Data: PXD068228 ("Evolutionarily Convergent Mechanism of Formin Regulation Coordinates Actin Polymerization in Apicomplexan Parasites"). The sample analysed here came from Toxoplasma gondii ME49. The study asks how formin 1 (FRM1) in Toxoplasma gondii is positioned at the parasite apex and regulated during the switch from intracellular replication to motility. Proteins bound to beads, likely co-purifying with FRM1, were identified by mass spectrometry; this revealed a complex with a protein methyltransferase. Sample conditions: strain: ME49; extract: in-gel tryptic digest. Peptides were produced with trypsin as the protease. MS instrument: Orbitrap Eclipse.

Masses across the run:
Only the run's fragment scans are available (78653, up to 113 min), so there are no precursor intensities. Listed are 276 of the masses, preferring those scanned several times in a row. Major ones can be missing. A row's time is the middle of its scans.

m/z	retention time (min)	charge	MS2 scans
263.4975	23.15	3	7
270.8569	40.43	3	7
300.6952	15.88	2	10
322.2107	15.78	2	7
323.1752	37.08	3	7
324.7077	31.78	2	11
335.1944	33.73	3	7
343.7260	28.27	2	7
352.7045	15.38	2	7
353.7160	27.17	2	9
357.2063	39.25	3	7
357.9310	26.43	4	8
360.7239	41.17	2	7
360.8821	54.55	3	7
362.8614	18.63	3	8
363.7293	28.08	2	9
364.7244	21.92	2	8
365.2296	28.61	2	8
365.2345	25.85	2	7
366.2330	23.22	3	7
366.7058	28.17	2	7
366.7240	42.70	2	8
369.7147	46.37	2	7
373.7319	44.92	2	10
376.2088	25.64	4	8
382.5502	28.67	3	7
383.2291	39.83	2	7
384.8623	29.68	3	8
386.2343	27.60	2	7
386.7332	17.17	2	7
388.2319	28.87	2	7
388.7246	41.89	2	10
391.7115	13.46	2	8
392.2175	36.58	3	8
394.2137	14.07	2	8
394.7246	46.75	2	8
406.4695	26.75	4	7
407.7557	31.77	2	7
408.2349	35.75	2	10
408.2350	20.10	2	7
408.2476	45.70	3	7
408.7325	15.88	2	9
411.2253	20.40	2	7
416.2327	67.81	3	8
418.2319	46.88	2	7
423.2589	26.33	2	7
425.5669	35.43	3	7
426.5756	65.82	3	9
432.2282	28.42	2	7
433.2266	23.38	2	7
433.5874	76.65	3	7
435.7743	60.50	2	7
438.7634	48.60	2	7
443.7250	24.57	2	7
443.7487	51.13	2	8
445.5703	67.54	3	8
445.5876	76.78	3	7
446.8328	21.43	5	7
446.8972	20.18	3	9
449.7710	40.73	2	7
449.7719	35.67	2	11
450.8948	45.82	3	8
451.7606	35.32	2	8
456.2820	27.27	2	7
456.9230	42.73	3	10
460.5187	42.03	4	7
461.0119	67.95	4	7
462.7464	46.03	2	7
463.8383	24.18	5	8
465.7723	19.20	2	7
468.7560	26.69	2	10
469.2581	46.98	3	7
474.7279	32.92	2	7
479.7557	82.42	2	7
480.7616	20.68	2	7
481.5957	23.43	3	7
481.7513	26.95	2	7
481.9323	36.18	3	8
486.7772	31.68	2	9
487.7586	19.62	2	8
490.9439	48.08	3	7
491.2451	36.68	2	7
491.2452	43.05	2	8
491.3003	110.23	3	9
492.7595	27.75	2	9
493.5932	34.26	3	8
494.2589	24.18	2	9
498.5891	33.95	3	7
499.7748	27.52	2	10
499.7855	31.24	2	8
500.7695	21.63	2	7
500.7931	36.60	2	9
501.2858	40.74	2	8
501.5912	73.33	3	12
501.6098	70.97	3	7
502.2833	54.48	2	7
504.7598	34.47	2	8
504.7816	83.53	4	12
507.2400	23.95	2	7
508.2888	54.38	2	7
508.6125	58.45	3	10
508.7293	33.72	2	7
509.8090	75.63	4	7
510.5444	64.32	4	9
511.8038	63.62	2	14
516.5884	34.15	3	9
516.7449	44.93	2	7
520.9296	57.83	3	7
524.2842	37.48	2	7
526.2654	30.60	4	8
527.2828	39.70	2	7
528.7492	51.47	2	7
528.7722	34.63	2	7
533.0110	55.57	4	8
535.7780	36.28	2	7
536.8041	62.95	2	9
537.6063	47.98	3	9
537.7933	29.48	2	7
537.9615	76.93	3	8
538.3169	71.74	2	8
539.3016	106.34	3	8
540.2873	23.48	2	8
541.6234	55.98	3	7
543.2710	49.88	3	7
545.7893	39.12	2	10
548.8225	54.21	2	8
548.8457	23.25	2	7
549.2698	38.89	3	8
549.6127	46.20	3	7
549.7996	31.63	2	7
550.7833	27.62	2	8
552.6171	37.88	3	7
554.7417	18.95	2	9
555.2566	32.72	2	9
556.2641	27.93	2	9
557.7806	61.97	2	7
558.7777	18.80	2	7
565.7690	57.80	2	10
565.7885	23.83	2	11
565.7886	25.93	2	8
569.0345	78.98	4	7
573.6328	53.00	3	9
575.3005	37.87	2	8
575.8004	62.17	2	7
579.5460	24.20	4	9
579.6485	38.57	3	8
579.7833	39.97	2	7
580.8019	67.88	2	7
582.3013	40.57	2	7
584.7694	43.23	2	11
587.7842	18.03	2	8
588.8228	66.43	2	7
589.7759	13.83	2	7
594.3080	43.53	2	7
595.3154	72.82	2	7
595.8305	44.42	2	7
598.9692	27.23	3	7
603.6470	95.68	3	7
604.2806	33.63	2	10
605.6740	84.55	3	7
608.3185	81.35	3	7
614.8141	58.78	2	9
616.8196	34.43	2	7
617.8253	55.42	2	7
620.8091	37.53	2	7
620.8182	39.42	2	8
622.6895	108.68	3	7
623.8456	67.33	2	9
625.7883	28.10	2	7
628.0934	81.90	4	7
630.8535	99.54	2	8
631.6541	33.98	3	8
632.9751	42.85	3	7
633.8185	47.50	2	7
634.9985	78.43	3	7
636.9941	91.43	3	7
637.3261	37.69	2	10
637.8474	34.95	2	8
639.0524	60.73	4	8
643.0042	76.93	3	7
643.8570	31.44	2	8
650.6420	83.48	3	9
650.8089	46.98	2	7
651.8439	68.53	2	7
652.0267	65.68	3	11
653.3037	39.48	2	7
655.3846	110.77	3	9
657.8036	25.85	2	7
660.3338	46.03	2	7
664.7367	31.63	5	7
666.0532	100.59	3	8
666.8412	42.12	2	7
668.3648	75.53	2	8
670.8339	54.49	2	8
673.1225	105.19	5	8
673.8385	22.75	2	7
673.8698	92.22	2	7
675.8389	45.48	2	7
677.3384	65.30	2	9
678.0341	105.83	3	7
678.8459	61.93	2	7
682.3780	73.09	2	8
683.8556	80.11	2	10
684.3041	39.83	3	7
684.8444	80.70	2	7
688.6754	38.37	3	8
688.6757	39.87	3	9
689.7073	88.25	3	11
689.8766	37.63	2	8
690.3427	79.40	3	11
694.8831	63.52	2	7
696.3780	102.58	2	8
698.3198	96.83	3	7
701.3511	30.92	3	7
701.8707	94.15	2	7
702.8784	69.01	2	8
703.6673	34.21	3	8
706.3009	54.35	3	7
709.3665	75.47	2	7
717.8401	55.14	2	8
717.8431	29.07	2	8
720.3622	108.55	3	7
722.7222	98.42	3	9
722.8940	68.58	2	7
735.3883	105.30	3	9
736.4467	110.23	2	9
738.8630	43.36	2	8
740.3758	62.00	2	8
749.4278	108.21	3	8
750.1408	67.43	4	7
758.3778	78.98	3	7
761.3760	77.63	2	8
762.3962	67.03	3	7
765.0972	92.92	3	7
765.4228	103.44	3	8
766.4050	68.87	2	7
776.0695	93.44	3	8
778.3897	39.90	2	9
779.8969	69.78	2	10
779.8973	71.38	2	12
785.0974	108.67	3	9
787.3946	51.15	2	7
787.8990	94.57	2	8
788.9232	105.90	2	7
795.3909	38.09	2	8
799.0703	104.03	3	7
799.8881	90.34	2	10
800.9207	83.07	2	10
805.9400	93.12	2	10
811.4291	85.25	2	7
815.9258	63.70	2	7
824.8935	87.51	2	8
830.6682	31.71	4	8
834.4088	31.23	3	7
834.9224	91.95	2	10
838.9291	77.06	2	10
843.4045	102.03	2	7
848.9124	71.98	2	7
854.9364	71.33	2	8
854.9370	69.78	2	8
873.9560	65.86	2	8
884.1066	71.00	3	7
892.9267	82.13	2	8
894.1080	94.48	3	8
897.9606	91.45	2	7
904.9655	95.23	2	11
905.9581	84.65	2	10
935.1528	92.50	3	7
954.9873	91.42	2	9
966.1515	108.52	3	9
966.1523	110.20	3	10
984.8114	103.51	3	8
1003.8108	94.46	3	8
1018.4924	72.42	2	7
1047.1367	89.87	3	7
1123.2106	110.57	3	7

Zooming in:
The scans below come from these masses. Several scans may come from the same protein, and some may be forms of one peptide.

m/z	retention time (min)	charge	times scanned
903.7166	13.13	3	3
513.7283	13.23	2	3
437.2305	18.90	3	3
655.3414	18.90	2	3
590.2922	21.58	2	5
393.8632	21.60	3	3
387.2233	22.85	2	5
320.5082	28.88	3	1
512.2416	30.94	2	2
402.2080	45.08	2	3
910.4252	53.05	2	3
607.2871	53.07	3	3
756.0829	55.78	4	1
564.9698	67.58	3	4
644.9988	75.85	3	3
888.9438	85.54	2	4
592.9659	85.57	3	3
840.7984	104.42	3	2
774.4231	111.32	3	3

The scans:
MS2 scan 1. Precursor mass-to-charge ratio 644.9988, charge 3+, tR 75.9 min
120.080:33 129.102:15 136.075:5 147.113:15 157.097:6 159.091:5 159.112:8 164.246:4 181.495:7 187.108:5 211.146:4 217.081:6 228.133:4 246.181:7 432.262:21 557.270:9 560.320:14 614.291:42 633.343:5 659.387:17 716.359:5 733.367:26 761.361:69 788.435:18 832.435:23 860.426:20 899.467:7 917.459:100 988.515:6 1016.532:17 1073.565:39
Call: REAAEGFVGVEEVQWVK
Match probability: 0.99
From: Serine aminopeptidase S33 domain-containing protein (TGME49_286580, S8F5C0)
Interpreted peaks: {"120.08": "Imm-F", "129.10": "y1-H2O", "147.11": "y1", "157.10": "int. VG", "159.09": "Imm-W", "228.13": "int. VQ", "246.18": "y2", "432.26": "y3", "557.27": "b5", "560.32": "y4", "614.29": "b6", "659.39": "y5", "733.37": "a7", "761.36": "b7", "788.44": "y6", "832.44": "a8", "860.43": "b8", "899.47": "y7-H2O", "917.46": "b9", "1016.53": "b10", "1073.57": "y9"}

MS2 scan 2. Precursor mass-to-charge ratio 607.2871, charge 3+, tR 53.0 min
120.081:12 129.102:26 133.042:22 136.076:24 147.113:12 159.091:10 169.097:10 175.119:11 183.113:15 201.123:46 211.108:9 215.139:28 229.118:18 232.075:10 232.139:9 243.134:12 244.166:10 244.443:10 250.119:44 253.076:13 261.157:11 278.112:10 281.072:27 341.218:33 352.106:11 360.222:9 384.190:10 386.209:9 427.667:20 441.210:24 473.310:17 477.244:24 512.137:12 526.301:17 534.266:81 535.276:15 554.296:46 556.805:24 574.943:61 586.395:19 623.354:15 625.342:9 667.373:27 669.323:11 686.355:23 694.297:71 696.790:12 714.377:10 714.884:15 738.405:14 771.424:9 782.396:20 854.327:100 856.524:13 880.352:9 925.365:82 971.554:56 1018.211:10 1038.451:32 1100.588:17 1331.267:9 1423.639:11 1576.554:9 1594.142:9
Call: EVPASGAGLLAC[+57.0215]C[+57.0215]GGSTGR
Match probability: 0.99
From: Serine aminopeptidase S33 domain-containing protein (TGME49_286580, S8F5C0)
Interpreted peaks: {"133.04": "Imm-C(cam)", "175.12": "y1", "201.12": "a2", "211.11": "b2-H2O", "229.12": "b2", "232.14": "y2", "384.19": "int. PASGA", "427.67": "y8^2", "441.21": "int. PASGAG", "477.24": "y5", "534.27": "y6", "669.32": "b8", "694.30": "y7", "854.33": "y8", "925.37": "y9", "1038.45": "y10", "1423.64": "y15"}

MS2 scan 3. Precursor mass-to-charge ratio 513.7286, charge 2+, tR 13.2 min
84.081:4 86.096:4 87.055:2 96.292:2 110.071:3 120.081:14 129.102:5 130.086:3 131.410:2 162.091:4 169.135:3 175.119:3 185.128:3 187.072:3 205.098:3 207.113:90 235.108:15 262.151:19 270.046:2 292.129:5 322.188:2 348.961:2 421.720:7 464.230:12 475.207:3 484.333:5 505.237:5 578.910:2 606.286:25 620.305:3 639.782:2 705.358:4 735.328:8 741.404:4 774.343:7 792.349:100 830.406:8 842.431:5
Call: SFGETQDSR
Match probability: 0.99
From: Serine aminopeptidase S33 domain-containing protein (TGME49_286580, S8F5C0)
Interpreted peaks: {"120.08": "Imm-F", "175.12": "y1", "187.07": "int. GE", "205.10": "int. FG", "207.11": "a2", "235.11": "b2", "262.15": "y2", "292.13": "b3", "505.24": "y4", "606.29": "y5", "735.33": "y6", "774.34": "y7-H2O", "792.35": "y7"}

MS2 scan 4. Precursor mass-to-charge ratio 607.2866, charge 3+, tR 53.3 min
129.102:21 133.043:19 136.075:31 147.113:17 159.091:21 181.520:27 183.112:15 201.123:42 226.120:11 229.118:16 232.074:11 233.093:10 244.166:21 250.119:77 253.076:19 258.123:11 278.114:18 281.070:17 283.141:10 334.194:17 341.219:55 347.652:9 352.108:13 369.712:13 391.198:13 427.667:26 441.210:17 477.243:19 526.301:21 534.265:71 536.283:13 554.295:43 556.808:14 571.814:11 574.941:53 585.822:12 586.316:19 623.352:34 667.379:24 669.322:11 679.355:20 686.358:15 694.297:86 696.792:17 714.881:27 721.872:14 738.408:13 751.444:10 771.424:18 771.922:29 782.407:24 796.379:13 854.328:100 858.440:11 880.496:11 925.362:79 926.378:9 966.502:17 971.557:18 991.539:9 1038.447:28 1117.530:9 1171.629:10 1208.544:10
Same precursor as scan 2 and at about the same time. Shared peaks include that scan's b8, y5, y6, y7, y8, y8^2, y9 and y10.
Call: EVPASGAGLLAC[+57.0215]C[+57.0215]GGSTGR
Match probability: 0.99
From: Serine aminopeptidase S33 domain-containing protein (TGME49_286580, S8F5C0)
Interpreted peaks: {"133.04": "Imm-C(cam)", "201.12": "a2", "229.12": "b2", "347.65": "y7^2", "427.67": "y8^2", "441.21": "int. PASGAG", "477.24": "y5", "534.27": "y6", "669.32": "b8", "694.30": "y7", "782.41": "b9", "796.38": "y17^2", "854.33": "y8", "925.36": "y9", "1038.45": "y10", "1208.54": "y12"}

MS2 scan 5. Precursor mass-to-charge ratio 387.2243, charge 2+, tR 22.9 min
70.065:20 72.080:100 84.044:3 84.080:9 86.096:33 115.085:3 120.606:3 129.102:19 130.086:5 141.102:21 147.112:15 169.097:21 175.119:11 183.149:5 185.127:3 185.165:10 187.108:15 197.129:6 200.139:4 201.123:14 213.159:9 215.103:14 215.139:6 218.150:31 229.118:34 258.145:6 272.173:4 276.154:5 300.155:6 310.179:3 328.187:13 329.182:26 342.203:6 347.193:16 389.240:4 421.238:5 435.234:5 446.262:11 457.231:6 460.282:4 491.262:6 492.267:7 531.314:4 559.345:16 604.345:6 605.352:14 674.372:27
Call: VDLVEAK
Match probability: 0.99
From: Serine aminopeptidase S33 domain-containing protein (TGME49_286580, S8F5C0)
Interpreted peaks: {"72.08": "Imm-V", "84.04": "Imm-E-H2O", "84.08": "Imm-K-NH3", "86.10": "Imm-L/I", "129.10": "y1-H2O", "130.09": "y1-NH3", "147.11": "y1", "185.17": "int. LV-CO", "187.11": "a2", "200.14": "y2-H2O", "201.12": "y2-NH3", "213.16": "int. LV", "215.10": "b2", "218.15": "y2", "229.12": "int. DL", "300.16": "int. VEA", "310.18": "b3-H2O", "328.19": "b3", "329.18": "y3-H2O", "342.20": "int. LVE", "347.19": "y3", "446.26": "y4", "457.23": "int. DLVE", "559.35": "y5", "674.37": "y6"}

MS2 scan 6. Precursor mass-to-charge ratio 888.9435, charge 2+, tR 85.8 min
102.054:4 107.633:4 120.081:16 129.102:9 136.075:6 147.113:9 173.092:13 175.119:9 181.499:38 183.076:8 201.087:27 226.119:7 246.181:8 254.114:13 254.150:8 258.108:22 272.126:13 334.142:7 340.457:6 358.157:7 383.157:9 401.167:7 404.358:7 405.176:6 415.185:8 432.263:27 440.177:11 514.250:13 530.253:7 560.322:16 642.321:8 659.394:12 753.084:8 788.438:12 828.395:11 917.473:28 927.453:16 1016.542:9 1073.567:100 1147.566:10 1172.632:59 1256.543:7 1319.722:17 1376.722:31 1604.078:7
Compared with scan 1, the neutral mass is about 156.10 Da lighter. The peaks in common include that scan's y1, y2, y3, y4, y5, y6 and y9. Shifted by that mass: scan 1's b5 to 401.17 (b4 here).
Call: EAAEGFVGVEEVQWVK
Match probability: 0.99
From: Serine aminopeptidase S33 domain-containing protein (TGME49_286580, S8F5C0)
Interpreted peaks: {"102.05": "a1", "120.08": "Imm-F", "129.10": "y1-H2O", "147.11": "y1", "173.09": "a2", "183.08": "b2-H2O", "201.09": "b2", "246.18": "y2", "254.11": "b3-H2O", "258.11": "int. AEG", "272.13": "b3", "334.14": "int. EGF", "383.16": "b4-H2O", "401.17": "b4", "405.18": "int. AEGF", "415.19": "int. GVEE", "432.26": "y3", "440.18": "b5-H2O", "560.32": "y4", "659.39": "y5", "788.44": "y6", "917.47": "y7", "1016.54": "y8", "1073.57": "y9", "1172.63": "y10", "1376.72": "y12"}

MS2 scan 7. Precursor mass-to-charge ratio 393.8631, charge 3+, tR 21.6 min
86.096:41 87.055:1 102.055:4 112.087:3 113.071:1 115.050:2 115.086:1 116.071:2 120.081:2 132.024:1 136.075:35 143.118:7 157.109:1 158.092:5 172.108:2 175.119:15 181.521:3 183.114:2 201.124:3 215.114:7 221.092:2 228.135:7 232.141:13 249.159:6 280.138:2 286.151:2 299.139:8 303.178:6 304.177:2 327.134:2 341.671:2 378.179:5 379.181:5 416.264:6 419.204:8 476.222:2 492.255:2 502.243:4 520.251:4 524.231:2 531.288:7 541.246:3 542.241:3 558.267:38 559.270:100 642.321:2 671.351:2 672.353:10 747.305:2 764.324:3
Call: RFDTEDIQR
Match probability: 0.99
From: Serine aminopeptidase S33 domain-containing protein (TGME49_286580, S8F5C0)
Interpreted peaks: {"86.10": "Imm-L/I", "102.06": "Imm-E", "112.09": "Imm-R-NH3", "120.08": "Imm-F", "157.11": "y1-H2O", "158.09": "y1-NH3", "175.12": "y1", "286.15": "y2-NH3", "303.18": "y2", "304.18": "b2", "416.26": "y3", "419.20": "b3", "492.26": "a4", "502.24": "b4-H2O", "520.25": "b4", "531.29": "y4", "642.32": "y5-H2O", "764.32": "b6"}

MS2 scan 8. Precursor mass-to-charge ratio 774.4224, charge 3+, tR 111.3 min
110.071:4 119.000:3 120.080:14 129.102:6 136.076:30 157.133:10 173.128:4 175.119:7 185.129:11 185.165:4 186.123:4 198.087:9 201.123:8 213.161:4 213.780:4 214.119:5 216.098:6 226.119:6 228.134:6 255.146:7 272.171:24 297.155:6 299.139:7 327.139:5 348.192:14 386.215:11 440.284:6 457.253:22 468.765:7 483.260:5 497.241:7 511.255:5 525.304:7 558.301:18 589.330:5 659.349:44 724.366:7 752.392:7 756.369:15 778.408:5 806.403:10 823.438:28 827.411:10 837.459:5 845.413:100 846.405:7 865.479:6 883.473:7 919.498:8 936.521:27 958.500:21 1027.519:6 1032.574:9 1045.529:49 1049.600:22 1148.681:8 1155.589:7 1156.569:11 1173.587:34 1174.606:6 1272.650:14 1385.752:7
Call: LAYYVNVLLVQSLADTTANPR
Match probability: 0.99
From: Serine aminopeptidase S33 domain-containing protein (TGME49_286580, S8F5C0)
Interpreted peaks: {"136.08": "Imm-Y", "157.13": "a2", "173.13": "int. SL-CO", "175.12": "y1", "185.13": "b2", "185.17": "int. VL-CO", "186.12": "int. VN-CO", "198.09": "int. QS-H2O", "201.12": "int. SL", "213.16": "int. VL", "214.12": "int. VN", "216.10": "int. QS", "228.13": "int. VQ", "255.15": "y2-NH3", "272.17": "y2", "348.19": "b3", "386.22": "y3", "440.28": "int. NVLL", "457.25": "y4", "483.26": "a4", "497.24": "int. AYYV", "511.26": "b4", "558.30": "y5", "659.35": "y6", "724.37": "b6", "756.37": "y7-H2O", "806.40": "b7-NH3", "823.44": "b7", "845.41": "y8", "919.50": "b8-NH3", "936.52": "b8", "958.50": "y9", "1027.52": "y10-H2O", "1032.57": "b9-NH3", "1045.53": "y10", "1049.60": "b9", "1148.68": "b10", "1156.57": "y11-NH3", "1173.59": "y11", "1272.65": "y12", "1385.75": "y13"}

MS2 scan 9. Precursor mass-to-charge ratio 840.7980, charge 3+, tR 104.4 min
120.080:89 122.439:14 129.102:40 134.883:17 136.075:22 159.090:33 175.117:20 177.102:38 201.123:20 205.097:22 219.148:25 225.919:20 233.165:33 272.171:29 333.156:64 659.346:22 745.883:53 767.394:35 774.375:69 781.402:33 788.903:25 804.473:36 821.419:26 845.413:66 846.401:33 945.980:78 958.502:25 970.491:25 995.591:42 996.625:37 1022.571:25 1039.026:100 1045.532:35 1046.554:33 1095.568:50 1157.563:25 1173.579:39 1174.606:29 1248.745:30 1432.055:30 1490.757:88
Compared with scan 8, the neutral mass is about 199.13 Da heavier. The peaks in common include that scan's y1, y2, y6, y8, y9, y10 and y11. Moved by the same mass: scan 8's b7 to 1022.57 (b9 here), b9 to 1248.75 (b11 here).
Call: AKLAYYVNVLLVQSLADTTANPR
Match probability: 0.90
From: Serine aminopeptidase S33 domain-containing protein (TGME49_286580, S8F5C0)
Interpreted peaks: {"136.08": "Imm-Y", "175.12": "y1", "272.17": "y2", "659.35": "y6", "774.38": "y7", "845.41": "y8", "958.50": "y9", "1022.57": "b9", "1045.53": "y10", "1095.57": "y20-H2O^2", "1173.58": "y11", "1248.75": "b11"}

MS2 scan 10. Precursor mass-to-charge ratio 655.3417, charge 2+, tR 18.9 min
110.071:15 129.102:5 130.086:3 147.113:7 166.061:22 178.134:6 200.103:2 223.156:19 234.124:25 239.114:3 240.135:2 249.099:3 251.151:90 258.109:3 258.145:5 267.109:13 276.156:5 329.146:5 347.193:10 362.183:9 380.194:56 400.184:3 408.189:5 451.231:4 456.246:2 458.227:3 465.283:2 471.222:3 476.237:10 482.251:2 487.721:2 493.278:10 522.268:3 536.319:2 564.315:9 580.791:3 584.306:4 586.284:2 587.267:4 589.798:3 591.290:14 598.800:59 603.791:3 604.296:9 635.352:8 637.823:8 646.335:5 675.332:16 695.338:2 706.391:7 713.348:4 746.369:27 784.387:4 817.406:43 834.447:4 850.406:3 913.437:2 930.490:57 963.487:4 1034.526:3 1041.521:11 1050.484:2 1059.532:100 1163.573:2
Call: LHELAAAQEAEK
Match probability: 0.99
From: Serine aminopeptidase S33 domain-containing protein (TGME49_286580, S8F5C0)
Interpreted peaks: {"110.07": "Imm-H", "129.10": "y1-H2O", "130.09": "y1-NH3", "147.11": "y1", "200.10": "int. AQ", "223.16": "a2", "239.11": "int. HE-CO", "249.10": "int. HE-H2O", "251.15": "b2", "258.11": "int. QE", "258.15": "y2-H2O", "267.11": "int. HE", "276.16": "y2", "329.15": "int. AQE", "347.19": "y3", "362.18": "b3-H2O", "380.19": "b3", "400.18": "int. AAQE", "451.23": "int. HELA", "458.23": "y4-H2O", "465.28": "a4", "476.24": "y4", "482.25": "b9^2", "493.28": "b4", "536.32": "a5", "564.32": "b5", "586.28": "y5-H2O", "587.27": "y5-NH3", "589.80": "y11-H2O^2", "598.80": "y11^2", "604.30": "y5", "635.35": "b6", "646.34": "precursor-H2O^2", "675.33": "y6", "706.39": "b7", "746.37": "y7", "817.41": "y8", "834.45": "b8", "930.49": "y9", "963.49": "b9", "1034.53": "b10", "1041.52": "y10-H2O", "1059.53": "y10", "1163.57": "b11"}

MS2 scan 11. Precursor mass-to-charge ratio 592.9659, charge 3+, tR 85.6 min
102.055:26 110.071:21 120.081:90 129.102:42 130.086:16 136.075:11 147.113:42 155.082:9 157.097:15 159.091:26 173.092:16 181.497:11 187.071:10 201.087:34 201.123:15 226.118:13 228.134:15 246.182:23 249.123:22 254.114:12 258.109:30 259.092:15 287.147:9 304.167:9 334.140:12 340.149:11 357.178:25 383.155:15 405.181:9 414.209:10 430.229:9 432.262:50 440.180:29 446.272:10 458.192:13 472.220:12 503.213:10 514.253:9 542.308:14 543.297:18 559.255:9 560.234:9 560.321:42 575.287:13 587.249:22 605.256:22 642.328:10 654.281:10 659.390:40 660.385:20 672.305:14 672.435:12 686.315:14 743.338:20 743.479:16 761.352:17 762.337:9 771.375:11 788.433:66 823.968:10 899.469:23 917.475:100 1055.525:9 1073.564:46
Same neutral mass as scan 6, at another charge and at about the same time. Recurring here: scan 6's y1, y2, y3, y4, y5, y6, y7 and y9.
Call: EAAEGFVGVEEVQWVK
Match probability: 0.99
From: Serine aminopeptidase S33 domain-containing protein (TGME49_286580, S8F5C0)
Interpreted peaks: {"102.06": "a1", "120.08": "Imm-F", "129.10": "y1-H2O", "130.09": "y1-NH3", "147.11": "y1", "157.10": "int. VG", "159.09": "Imm-W", "173.09": "a2", "187.07": "int. EG", "201.09": "b2", "228.13": "int. VQ", "246.18": "y2", "254.11": "b3-H2O", "258.11": "int. AEG", "259.09": "int. EE", "304.17": "int. GFV", "334.14": "int. EGF", "357.18": "int. EVQ", "383.16": "b4-H2O", "405.18": "int. AEGF", "432.26": "y3", "440.18": "b5-H2O", "458.19": "b5", "542.31": "y4-H2O", "543.30": "y4-NH3", "560.32": "y4", "587.25": "b6-H2O", "605.26": "b6", "659.39": "y5", "686.32": "b7-H2O", "743.34": "b8-H2O", "761.35": "b8", "788.43": "y6", "899.47": "y7-H2O", "917.48": "y7", "1073.56": "y9"}

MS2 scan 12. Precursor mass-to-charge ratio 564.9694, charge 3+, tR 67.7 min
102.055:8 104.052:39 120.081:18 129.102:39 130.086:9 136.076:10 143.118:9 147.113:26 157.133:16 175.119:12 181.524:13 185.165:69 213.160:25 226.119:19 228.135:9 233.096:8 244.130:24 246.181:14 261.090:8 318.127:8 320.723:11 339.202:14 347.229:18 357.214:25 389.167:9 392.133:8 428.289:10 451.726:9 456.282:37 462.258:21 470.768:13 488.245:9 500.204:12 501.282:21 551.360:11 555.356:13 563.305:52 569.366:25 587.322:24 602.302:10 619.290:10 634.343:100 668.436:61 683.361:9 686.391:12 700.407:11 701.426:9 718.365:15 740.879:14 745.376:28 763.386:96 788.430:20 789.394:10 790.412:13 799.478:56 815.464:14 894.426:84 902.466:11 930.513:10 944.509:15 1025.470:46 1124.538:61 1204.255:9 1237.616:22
Call: LVDKIVMMEATDTVK
Match probability: 0.99
From: Serine aminopeptidase S33 domain-containing protein (TGME49_286580, S8F5C0)
Interpreted peaks: {"102.06": "Imm-E", "104.05": "Imm-M", "129.10": "y1-H2O", "130.09": "y1-NH3", "147.11": "y1", "185.17": "a2", "213.16": "b2", "233.10": "int. ME-CO", "244.13": "int. DK", "246.18": "y2", "261.09": "int. ME", "347.23": "y3", "357.21": "int. DKI", "389.17": "int. ATDT", "392.13": "int. MME", "428.29": "a4", "456.28": "b4", "462.26": "y4", "551.36": "b5-H2O", "563.31": "y5", "569.37": "b5", "634.34": "y6", "668.44": "b6", "683.36": "y12^2", "740.88": "y13^2", "745.38": "y7-H2O", "763.39": "y7", "790.41": "y14^2", "799.48": "b7", "894.43": "y8", "930.51": "b8", "1025.47": "y9", "1124.54": "y10", "1237.62": "y11"}

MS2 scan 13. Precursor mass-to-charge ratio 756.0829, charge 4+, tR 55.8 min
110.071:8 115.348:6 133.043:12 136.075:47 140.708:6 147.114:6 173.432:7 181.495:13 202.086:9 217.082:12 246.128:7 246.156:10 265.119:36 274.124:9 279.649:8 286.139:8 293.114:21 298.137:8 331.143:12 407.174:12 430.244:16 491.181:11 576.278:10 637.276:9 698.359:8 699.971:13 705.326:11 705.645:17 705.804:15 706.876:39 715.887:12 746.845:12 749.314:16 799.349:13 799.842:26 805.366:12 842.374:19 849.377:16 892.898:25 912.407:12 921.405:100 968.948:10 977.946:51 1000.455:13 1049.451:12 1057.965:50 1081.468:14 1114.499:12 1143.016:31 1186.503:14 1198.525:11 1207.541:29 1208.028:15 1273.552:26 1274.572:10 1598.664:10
Call: YEDTVEGLC[+57.0215]LGSVTSHSGESAHENSEAR
Match probability: 0.99
From: Serine aminopeptidase S33 domain-containing protein (TGME49_286580, S8F5C0)
Interpreted peaks: {"110.07": "Imm-H", "133.04": "Imm-C(cam)", "136.08": "Imm-Y", "217.08": "int. DT", "246.13": "int. LC[+57.0215]-CO", "246.16": "y2", "265.12": "a2", "274.12": "int. LC[+57.0215]", "286.14": "int. VEG", "293.11": "b2", "331.14": "int. GLC[+57.0215]", "491.18": "b4-H2O", "576.28": "y5", "637.28": "y12^2", "705.33": "y6", "705.65": "y20^3", "705.80": "y13^2", "749.31": "y14^2", "799.84": "y15^2", "805.37": "y23^3", "842.37": "y7", "849.38": "y16^2", "892.90": "y17^2", "912.41": "y18-H2O^2", "921.41": "y18^2", "968.95": "y19-H2O^2", "977.95": "y19^2", "1000.46": "y9", "1049.45": "y20-NH3^2", "1057.97": "y20^2", "1081.47": "b21-H2O^2", "1114.50": "y21^2", "1143.02": "y22^2", "1186.50": "y11", "1198.53": "y23-H2O^2", "1207.54": "y23^2", "1273.55": "y12", "1598.66": "y15"}

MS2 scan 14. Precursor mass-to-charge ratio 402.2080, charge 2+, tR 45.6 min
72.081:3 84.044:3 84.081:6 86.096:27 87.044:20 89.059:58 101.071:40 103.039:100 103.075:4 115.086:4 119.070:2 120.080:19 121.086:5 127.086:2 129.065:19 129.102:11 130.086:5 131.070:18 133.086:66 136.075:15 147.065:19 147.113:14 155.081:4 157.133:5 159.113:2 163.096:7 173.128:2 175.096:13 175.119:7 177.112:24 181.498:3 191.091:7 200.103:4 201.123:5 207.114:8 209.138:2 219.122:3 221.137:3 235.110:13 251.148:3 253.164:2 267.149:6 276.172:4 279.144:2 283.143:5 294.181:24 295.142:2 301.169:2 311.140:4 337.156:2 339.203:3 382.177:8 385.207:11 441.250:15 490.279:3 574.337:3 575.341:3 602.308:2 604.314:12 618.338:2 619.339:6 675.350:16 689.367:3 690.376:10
Call: GAAYFFK
Match probability: 0.99
From: Serine aminopeptidase S33 domain-containing protein (TGME49_286580, S8F5C0)
Interpreted peaks: {"84.08": "Imm-K-NH3", "101.07": "a2", "120.08": "Imm-F", "121.09": "Imm-F M+1", "129.07": "b2", "129.10": "y1-H2O", "130.09": "y1-NH3", "136.08": "Imm-Y", "147.11": "y1", "200.10": "b3", "276.17": "y2-H2O", "294.18": "y2", "382.18": "int. AYF", "441.25": "y3", "604.31": "y4", "675.35": "y5"}

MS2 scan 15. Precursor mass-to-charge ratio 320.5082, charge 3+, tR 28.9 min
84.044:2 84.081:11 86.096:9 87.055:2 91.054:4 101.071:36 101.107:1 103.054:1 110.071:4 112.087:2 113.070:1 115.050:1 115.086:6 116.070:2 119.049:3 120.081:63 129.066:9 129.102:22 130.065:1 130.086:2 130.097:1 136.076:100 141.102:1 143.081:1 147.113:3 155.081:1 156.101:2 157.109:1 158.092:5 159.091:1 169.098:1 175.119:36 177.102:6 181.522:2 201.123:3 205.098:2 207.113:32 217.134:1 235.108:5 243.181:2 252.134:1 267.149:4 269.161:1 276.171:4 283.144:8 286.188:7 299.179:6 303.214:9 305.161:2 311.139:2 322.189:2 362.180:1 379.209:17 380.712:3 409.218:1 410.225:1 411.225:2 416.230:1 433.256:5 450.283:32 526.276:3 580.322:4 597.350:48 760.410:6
Compared with scan 14, this peptide measures about 156.10 Da heavier. Shared peaks include that scan's b2. Shifted by that mass: scan 14's y1 to 303.21 (y2 here), y2 to 450.28 (y3 here), y3 to 597.35 (y4 here), y4 to 760.41 (y5 here).
Call: GAAYFFKR
Match probability: 0.99
From: Serine aminopeptidase S33 domain-containing protein (TGME49_286580, S8F5C0)
Interpreted peaks: {"84.08": "Imm-K-NH3", "101.07": "a2", "101.11": "Imm-K", "112.09": "Imm-R-NH3", "115.09": "int. AA-CO", "120.08": "Imm-F", "129.07": "b2", "136.08": "Imm-Y", "143.08": "int. AA", "157.11": "y1-H2O", "158.09": "y1-NH3", "175.12": "y1", "207.11": "int. AY-CO", "217.13": "y3-NH3^2", "235.11": "int. AY", "276.17": "int. FK", "283.14": "int. YF-CO", "286.19": "y2-NH3", "299.18": "y4^2", "303.21": "y2", "311.14": "int. YF", "380.71": "y5^2", "416.23": "y6^2", "433.26": "y3-NH3", "450.28": "y3", "580.32": "y4-NH3", "597.35": "y4", "760.41": "y5"}

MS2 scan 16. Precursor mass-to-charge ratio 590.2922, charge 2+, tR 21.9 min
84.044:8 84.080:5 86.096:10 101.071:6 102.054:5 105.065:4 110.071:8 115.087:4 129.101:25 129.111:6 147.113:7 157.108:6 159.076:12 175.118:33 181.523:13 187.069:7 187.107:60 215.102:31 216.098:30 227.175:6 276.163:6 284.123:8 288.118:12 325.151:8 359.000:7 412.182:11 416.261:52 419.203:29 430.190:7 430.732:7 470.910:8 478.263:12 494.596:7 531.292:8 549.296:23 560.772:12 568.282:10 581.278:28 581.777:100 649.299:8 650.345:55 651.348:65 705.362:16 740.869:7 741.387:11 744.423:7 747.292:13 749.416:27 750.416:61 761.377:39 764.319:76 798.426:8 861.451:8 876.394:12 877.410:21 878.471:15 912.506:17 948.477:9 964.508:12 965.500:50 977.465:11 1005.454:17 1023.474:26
Same neutral mass as scan 7, in a different charge state and at about the same time. Shared peaks include scan 7's b3, b6, y1, y3 and y4.
Call: RFDTEDIQR
Match probability: 0.99
From: Serine aminopeptidase S33 domain-containing protein (TGME49_286580, S8F5C0)
Interpreted peaks: {"84.04": "Imm-E-H2O", "86.10": "Imm-L/I", "101.07": "Imm-Q", "102.05": "Imm-E", "129.11": "a1", "157.11": "y1-H2O", "175.12": "y1", "325.15": "b5^2", "416.26": "y3", "419.20": "b3", "430.19": "y7-NH3^2", "531.29": "y4", "581.28": "precursor-H2O^2", "581.78": "precursor-NH3^2", "649.30": "b5", "747.29": "b6-NH3", "761.38": "y6", "764.32": "b6", "876.39": "y7", "877.41": "b7", "977.47": "a8", "1005.45": "b8", "1023.47": "y8"}

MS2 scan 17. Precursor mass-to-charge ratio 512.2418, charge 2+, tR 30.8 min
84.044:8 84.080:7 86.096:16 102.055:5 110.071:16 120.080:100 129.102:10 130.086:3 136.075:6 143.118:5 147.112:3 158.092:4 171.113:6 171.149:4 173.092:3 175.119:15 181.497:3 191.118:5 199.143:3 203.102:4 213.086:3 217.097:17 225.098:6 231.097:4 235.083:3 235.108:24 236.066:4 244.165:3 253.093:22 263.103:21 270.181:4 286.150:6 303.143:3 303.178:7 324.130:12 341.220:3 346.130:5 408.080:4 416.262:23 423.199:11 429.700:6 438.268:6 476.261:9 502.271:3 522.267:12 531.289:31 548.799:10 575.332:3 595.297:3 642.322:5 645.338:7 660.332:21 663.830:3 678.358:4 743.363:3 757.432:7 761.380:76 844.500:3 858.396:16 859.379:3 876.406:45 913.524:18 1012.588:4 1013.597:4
Relative to scan 7, the neutral mass is about 156.10 Da lighter. Recurring here: that scan's y1, y2, y3 and y4. Moved by the same mass: that scan's b3 to 263.10 (b2 here).
Call: FDTEDIQR
Match probability: 0.99
From: Serine aminopeptidase S33 domain-containing protein (TGME49_286580, S8F5C0)
Interpreted peaks: {"84.04": "Imm-E-H2O", "86.10": "Imm-L/I", "102.06": "Imm-E", "120.08": "Imm-F", "158.09": "y1-NH3", "175.12": "y1", "203.10": "int. TE-CO", "213.09": "int. TE-H2O", "231.10": "int. TE", "235.11": "a2", "263.10": "b2", "286.15": "y2-NH3", "303.18": "y2", "416.26": "y3", "429.70": "y7-H2O^2", "531.29": "y4", "642.32": "y5-H2O", "660.33": "y5", "743.36": "y6-H2O", "761.38": "y6", "858.40": "y7-H2O", "859.38": "y7-NH3", "876.41": "y7"}

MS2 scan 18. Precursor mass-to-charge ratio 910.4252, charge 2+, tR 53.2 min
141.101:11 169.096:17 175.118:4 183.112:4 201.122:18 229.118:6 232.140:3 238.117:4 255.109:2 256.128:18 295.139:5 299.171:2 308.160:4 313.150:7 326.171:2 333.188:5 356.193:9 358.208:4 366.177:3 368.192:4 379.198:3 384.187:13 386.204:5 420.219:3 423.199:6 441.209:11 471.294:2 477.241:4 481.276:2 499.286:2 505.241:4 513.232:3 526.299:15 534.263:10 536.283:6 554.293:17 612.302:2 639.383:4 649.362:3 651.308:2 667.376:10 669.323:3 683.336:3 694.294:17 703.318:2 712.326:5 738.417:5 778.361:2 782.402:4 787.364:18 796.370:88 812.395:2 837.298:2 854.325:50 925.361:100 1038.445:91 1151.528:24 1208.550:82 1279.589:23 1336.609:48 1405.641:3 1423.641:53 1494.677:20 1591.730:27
The same neutral mass as scan 4, at another charge and at about the same time. Recurring here: that scan's y5, y6, y7, y8, y9, y10, y12 and y17^2.
Call: EVPASGAGLLAC[+57.0215]C[+57.0215]GGSTGR
Match probability: 0.99
From: Serine aminopeptidase S33 domain-containing protein (TGME49_286580, S8F5C0)
Interpreted peaks: {"141.10": "int. PA-CO", "169.10": "int. PA", "175.12": "y1", "201.12": "a2", "229.12": "b2", "232.14": "y2", "238.12": "int. PAS-H2O", "256.13": "int. PAS", "299.17": "int. GAGL", "308.16": "b3-H2O", "313.15": "int. PASG", "326.17": "b3", "333.19": "y3", "379.20": "b4-H2O", "384.19": "int. PASGA", "420.22": "y4", "441.21": "int. PASGAG", "477.24": "y5", "534.26": "y6", "612.30": "b7", "651.31": "b8-H2O", "669.32": "b8", "694.29": "y7", "703.32": "y15-H2O^2", "712.33": "y15^2", "782.40": "b9", "787.36": "y17-H2O^2", "796.37": "y17^2", "837.30": "y8-NH3", "854.33": "y8", "925.36": "y9", "1038.45": "y10", "1151.53": "y11", "1208.55": "y12", "1279.59": "y13", "1336.61": "y14", "1405.64": "y15-H2O", "1423.64": "y15", "1494.68": "y16", "1591.73": "y17"}

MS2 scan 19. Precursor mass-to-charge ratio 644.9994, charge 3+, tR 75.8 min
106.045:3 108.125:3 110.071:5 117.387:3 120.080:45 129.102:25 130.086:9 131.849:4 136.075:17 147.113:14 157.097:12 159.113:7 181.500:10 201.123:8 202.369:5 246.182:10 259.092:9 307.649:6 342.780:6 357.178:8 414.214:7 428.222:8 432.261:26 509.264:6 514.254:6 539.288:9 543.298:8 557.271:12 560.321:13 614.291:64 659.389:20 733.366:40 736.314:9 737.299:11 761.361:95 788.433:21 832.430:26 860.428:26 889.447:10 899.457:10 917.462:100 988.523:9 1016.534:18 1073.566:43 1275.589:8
The same precursor as scan 1 and at about the same time. The peaks in common include scan 1's b8, y1, y2, y3, y4, y5, y6 and y9.
Call: REAAEGFVGVEEVQWVK
Match probability: 0.99
From: Serine aminopeptidase S33 domain-containing protein (TGME49_286580, S8F5C0)
Interpreted peaks: {"120.08": "Imm-F", "129.10": "y1-H2O", "130.09": "y1-NH3", "147.11": "y1", "157.10": "int. VG", "246.18": "y2", "259.09": "int. EE", "307.65": "b6^2", "357.18": "int. EVQ", "414.21": "int. VQW", "428.22": "b4", "432.26": "y3", "543.30": "y4-NH3", "557.27": "b5", "560.32": "y4", "614.29": "b6", "659.39": "y5", "733.37": "a7", "761.36": "b7", "788.43": "y6", "832.43": "a8", "860.43": "b8", "899.46": "y7-H2O", "1073.57": "y9"}

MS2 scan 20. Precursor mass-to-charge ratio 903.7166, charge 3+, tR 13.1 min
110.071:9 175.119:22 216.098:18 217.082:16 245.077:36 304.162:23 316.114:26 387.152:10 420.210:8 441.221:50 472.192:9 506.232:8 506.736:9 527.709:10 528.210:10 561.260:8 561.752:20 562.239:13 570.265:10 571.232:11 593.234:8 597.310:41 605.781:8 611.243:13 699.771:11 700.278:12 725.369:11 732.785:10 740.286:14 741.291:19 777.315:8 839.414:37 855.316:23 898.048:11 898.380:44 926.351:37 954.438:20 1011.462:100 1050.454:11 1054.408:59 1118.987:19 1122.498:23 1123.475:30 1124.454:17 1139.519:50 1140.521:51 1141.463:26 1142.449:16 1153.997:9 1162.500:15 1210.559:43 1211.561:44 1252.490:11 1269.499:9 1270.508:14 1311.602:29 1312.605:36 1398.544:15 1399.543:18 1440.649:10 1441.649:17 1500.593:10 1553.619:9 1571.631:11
Call: DEAASHEDAQSQETAQGDNQGVHER
Match probability: 0.99
From: Serine aminopeptidase S33 domain-containing protein (TGME49_286580, S8F5C0)
Interpreted peaks: {"110.07": "Imm-H", "175.12": "y1", "216.10": "int. QS", "217.08": "a2", "245.08": "b2", "304.16": "y2", "316.11": "b3", "387.15": "b4", "420.21": "y7^2", "441.22": "y3", "506.23": "y9^2", "506.74": "y9^2 M+1", "527.71": "b10^2", "528.21": "b10^2 M+1", "561.26": "y10-H2O^2", "561.75": "y10-NH3^2", "570.27": "y10^2", "593.23": "b6-H2O", "597.31": "y5", "605.78": "y11^2", "611.24": "b6", "699.77": "b13^2", "700.28": "b13^2 M+1", "725.37": "y6", "740.29": "b7", "741.29": "b14-H2O^2", "839.41": "y7", "855.32": "b8", "898.05": "precursor-NH3^3", "926.35": "b9", "954.44": "y8", "1011.46": "y9", "1054.41": "b10", "1122.50": "y10-NH3", "1139.52": "y10", "1140.52": "y10 M+1", "1210.56": "y11", "1211.56": "y11 M+1", "1269.50": "b12", "1311.60": "y12", "1312.61": "y12 M+1", "1398.54": "b13", "1399.54": "b13 M+1", "1440.65": "y13", "1441.65": "y13 M+1"}

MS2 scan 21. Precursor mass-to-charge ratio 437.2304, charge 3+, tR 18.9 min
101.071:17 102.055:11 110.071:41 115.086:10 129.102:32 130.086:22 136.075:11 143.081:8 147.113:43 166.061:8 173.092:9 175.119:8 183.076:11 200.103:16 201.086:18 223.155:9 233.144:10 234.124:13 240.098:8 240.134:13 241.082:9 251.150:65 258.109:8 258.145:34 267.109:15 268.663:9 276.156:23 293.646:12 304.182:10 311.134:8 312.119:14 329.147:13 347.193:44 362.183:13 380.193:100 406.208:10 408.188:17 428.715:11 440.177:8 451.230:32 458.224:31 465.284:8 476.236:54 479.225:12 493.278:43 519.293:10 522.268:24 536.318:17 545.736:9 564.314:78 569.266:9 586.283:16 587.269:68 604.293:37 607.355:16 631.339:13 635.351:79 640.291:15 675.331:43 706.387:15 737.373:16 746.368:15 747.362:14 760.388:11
The same neutral mass as scan 10, in a different charge state and at about the same time. Recurring here: scan 10's b7, y1, y2, y3, y4, y5, y6 and y7.
Call: LHELAAAQEAEK
Match probability: 0.99
From: Serine aminopeptidase S33 domain-containing protein (TGME49_286580, S8F5C0)
Interpreted peaks: {"101.07": "Imm-Q", "102.06": "Imm-E", "110.07": "Imm-H", "115.09": "int. AA-CO", "129.10": "y1-H2O", "130.09": "y1-NH3", "143.08": "int. AA", "147.11": "y1", "173.09": "int. EA-CO", "183.08": "int. EA-H2O", "200.10": "int. AQ", "201.09": "int. EA", "223.16": "a2", "240.10": "int. QE-H2O", "251.15": "b2", "258.11": "int. QE", "258.15": "y2-H2O", "267.11": "int. HE", "276.16": "y2", "293.65": "y5-H2O^2", "311.13": "int. AQE-H2O", "329.15": "int. AQE", "347.19": "y3", "362.18": "b3-H2O", "380.19": "b3", "451.23": "int. HELA", "458.22": "y4-H2O", "465.28": "a4", "476.24": "y4", "493.28": "b4", "536.32": "a5", "564.31": "b5", "586.28": "y5-H2O", "587.27": "y5-NH3", "604.29": "y5", "607.36": "a6", "635.35": "b6", "675.33": "y6", "706.39": "b7", "746.37": "y7"}

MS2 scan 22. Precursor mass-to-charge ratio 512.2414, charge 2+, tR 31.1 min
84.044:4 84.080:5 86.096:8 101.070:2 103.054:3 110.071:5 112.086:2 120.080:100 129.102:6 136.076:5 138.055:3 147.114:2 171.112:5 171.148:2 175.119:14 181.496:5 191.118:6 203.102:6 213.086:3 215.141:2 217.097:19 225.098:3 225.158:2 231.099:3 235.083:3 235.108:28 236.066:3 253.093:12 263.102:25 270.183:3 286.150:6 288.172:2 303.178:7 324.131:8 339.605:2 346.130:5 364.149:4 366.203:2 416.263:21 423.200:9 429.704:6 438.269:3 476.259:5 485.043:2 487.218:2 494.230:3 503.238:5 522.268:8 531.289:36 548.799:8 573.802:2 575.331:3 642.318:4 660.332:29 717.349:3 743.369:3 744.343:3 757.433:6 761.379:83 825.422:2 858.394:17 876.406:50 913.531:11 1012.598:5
The same precursor as scan 17 and at about the same time. The peaks in common include scan 17's b2, y1, y2, y3, y4, y5, y6 and y7.
Call: FDTEDIQR
Match probability: 0.99
From: Serine aminopeptidase S33 domain-containing protein (TGME49_286580, S8F5C0)
Interpreted peaks: {"84.04": "Imm-E-H2O", "86.10": "Imm-L/I", "101.07": "Imm-Q", "112.09": "Imm-R-NH3", "120.08": "Imm-F", "175.12": "y1", "203.10": "int. TE-CO", "213.09": "int. TE-H2O", "231.10": "int. TE", "235.11": "a2", "263.10": "b2", "286.15": "y2-NH3", "303.18": "y2", "364.15": "b3", "416.26": "y3", "429.70": "y7-H2O^2", "503.24": "precursor-H2O^2", "531.29": "y4", "642.32": "y5-H2O", "660.33": "y5", "743.37": "y6-H2O", "761.38": "y6", "858.39": "y7-H2O", "876.41": "y7"}

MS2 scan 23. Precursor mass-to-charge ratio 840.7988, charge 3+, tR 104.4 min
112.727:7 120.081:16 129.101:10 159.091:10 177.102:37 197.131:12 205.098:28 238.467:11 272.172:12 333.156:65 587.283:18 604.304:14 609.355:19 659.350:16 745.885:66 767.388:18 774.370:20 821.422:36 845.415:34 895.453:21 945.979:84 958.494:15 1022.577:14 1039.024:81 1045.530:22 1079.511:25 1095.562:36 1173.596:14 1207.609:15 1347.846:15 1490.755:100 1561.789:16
The same precursor as scan 9 and at about the same time. Shared peaks include scan 9's b9, y2, y6, y7, y8, y9, y10 and y11.
Call: AKLAYYVNVLLVQSLADTTANPR
Match probability: 0.90
From: Serine aminopeptidase S33 domain-containing protein (TGME49_286580, S8F5C0)
Interpreted peaks: {"272.17": "y2", "659.35": "y6", "774.37": "y7", "845.42": "y8", "958.49": "y9", "1022.58": "b9", "1045.53": "y10", "1173.60": "y11"}
Another precursor seems to contribute: GFQIWTDLAPSVKEEPDLMFAK (3+), giving b2 205.10, b3 333.16, y7 821.42, y9 1079.51, y10 1207.61, y13 1490.76, y14 1561.79

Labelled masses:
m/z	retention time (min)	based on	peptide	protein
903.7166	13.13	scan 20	DEAASHEDAQSQETAQGDNQGVHER	Serine aminopeptidase S33 domain-containing protein (S8F5C0)
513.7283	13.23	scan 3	SFGETQDSR	Serine aminopeptidase S33 domain-containing protein (S8F5C0)
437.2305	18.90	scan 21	LHELAAAQEAEK	Serine aminopeptidase S33 domain-containing protein (S8F5C0)
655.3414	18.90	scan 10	LHELAAAQEAEK	Serine aminopeptidase S33 domain-containing protein (S8F5C0)
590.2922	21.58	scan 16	RFDTEDIQR	Serine aminopeptidase S33 domain-containing protein (S8F5C0)
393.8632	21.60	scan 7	RFDTEDIQR	Serine aminopeptidase S33 domain-containing protein (S8F5C0)
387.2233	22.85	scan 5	VDLVEAK	Serine aminopeptidase S33 domain-containing protein (S8F5C0)
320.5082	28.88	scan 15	GAAYFFKR	Serine aminopeptidase S33 domain-containing protein (S8F5C0)
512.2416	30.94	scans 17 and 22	FDTEDIQR	Serine aminopeptidase S33 domain-containing protein (S8F5C0)
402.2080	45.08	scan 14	GAAYFFK	Serine aminopeptidase S33 domain-containing protein (S8F5C0)
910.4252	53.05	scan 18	EVPASGAGLLAC[+57.0215]C[+57.0215]GGSTGR	Serine aminopeptidase S33 domain-containing protein (S8F5C0)
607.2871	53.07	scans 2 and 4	EVPASGAGLLAC[+57.0215]C[+57.0215]GGSTGR	Serine aminopeptidase S33 domain-containing protein (S8F5C0)
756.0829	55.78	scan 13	YEDTVEGLC[+57.0215]LGSVTSHSGESAHENSEAR	Serine aminopeptidase S33 domain-containing protein (S8F5C0)
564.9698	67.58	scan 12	LVDKIVMMEATDTVK	Serine aminopeptidase S33 domain-containing protein (S8F5C0)
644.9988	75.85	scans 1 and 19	REAAEGFVGVEEVQWVK	Serine aminopeptidase S33 domain-containing protein (S8F5C0)
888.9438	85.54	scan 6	EAAEGFVGVEEVQWVK	Serine aminopeptidase S33 domain-containing protein (S8F5C0)
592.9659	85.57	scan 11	EAAEGFVGVEEVQWVK	Serine aminopeptidase S33 domain-containing protein (S8F5C0)
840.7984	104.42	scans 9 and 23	AKLAYYVNVLLVQSLADTTANPR	Serine aminopeptidase S33 domain-containing protein (S8F5C0)
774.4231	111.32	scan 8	LAYYVNVLLVQSLADTTANPR	Serine aminopeptidase S33 domain-containing protein (S8F5C0)

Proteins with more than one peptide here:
- Scans 1, 2, 3, 4, 5, 6, 7, 8, 9, 10, 11, 12, 13, 14, 15, 16, 17, 18, 19, 20, 21, 22 and 23: 15 peptides of Serine aminopeptidase S33 domain-containing protein (TGME49_286580, S8F5C0). These scans cover residues 471-482, 497-527, 619-680, 721-729, 732-767, 771-777 and 780-794 of its 955 residues.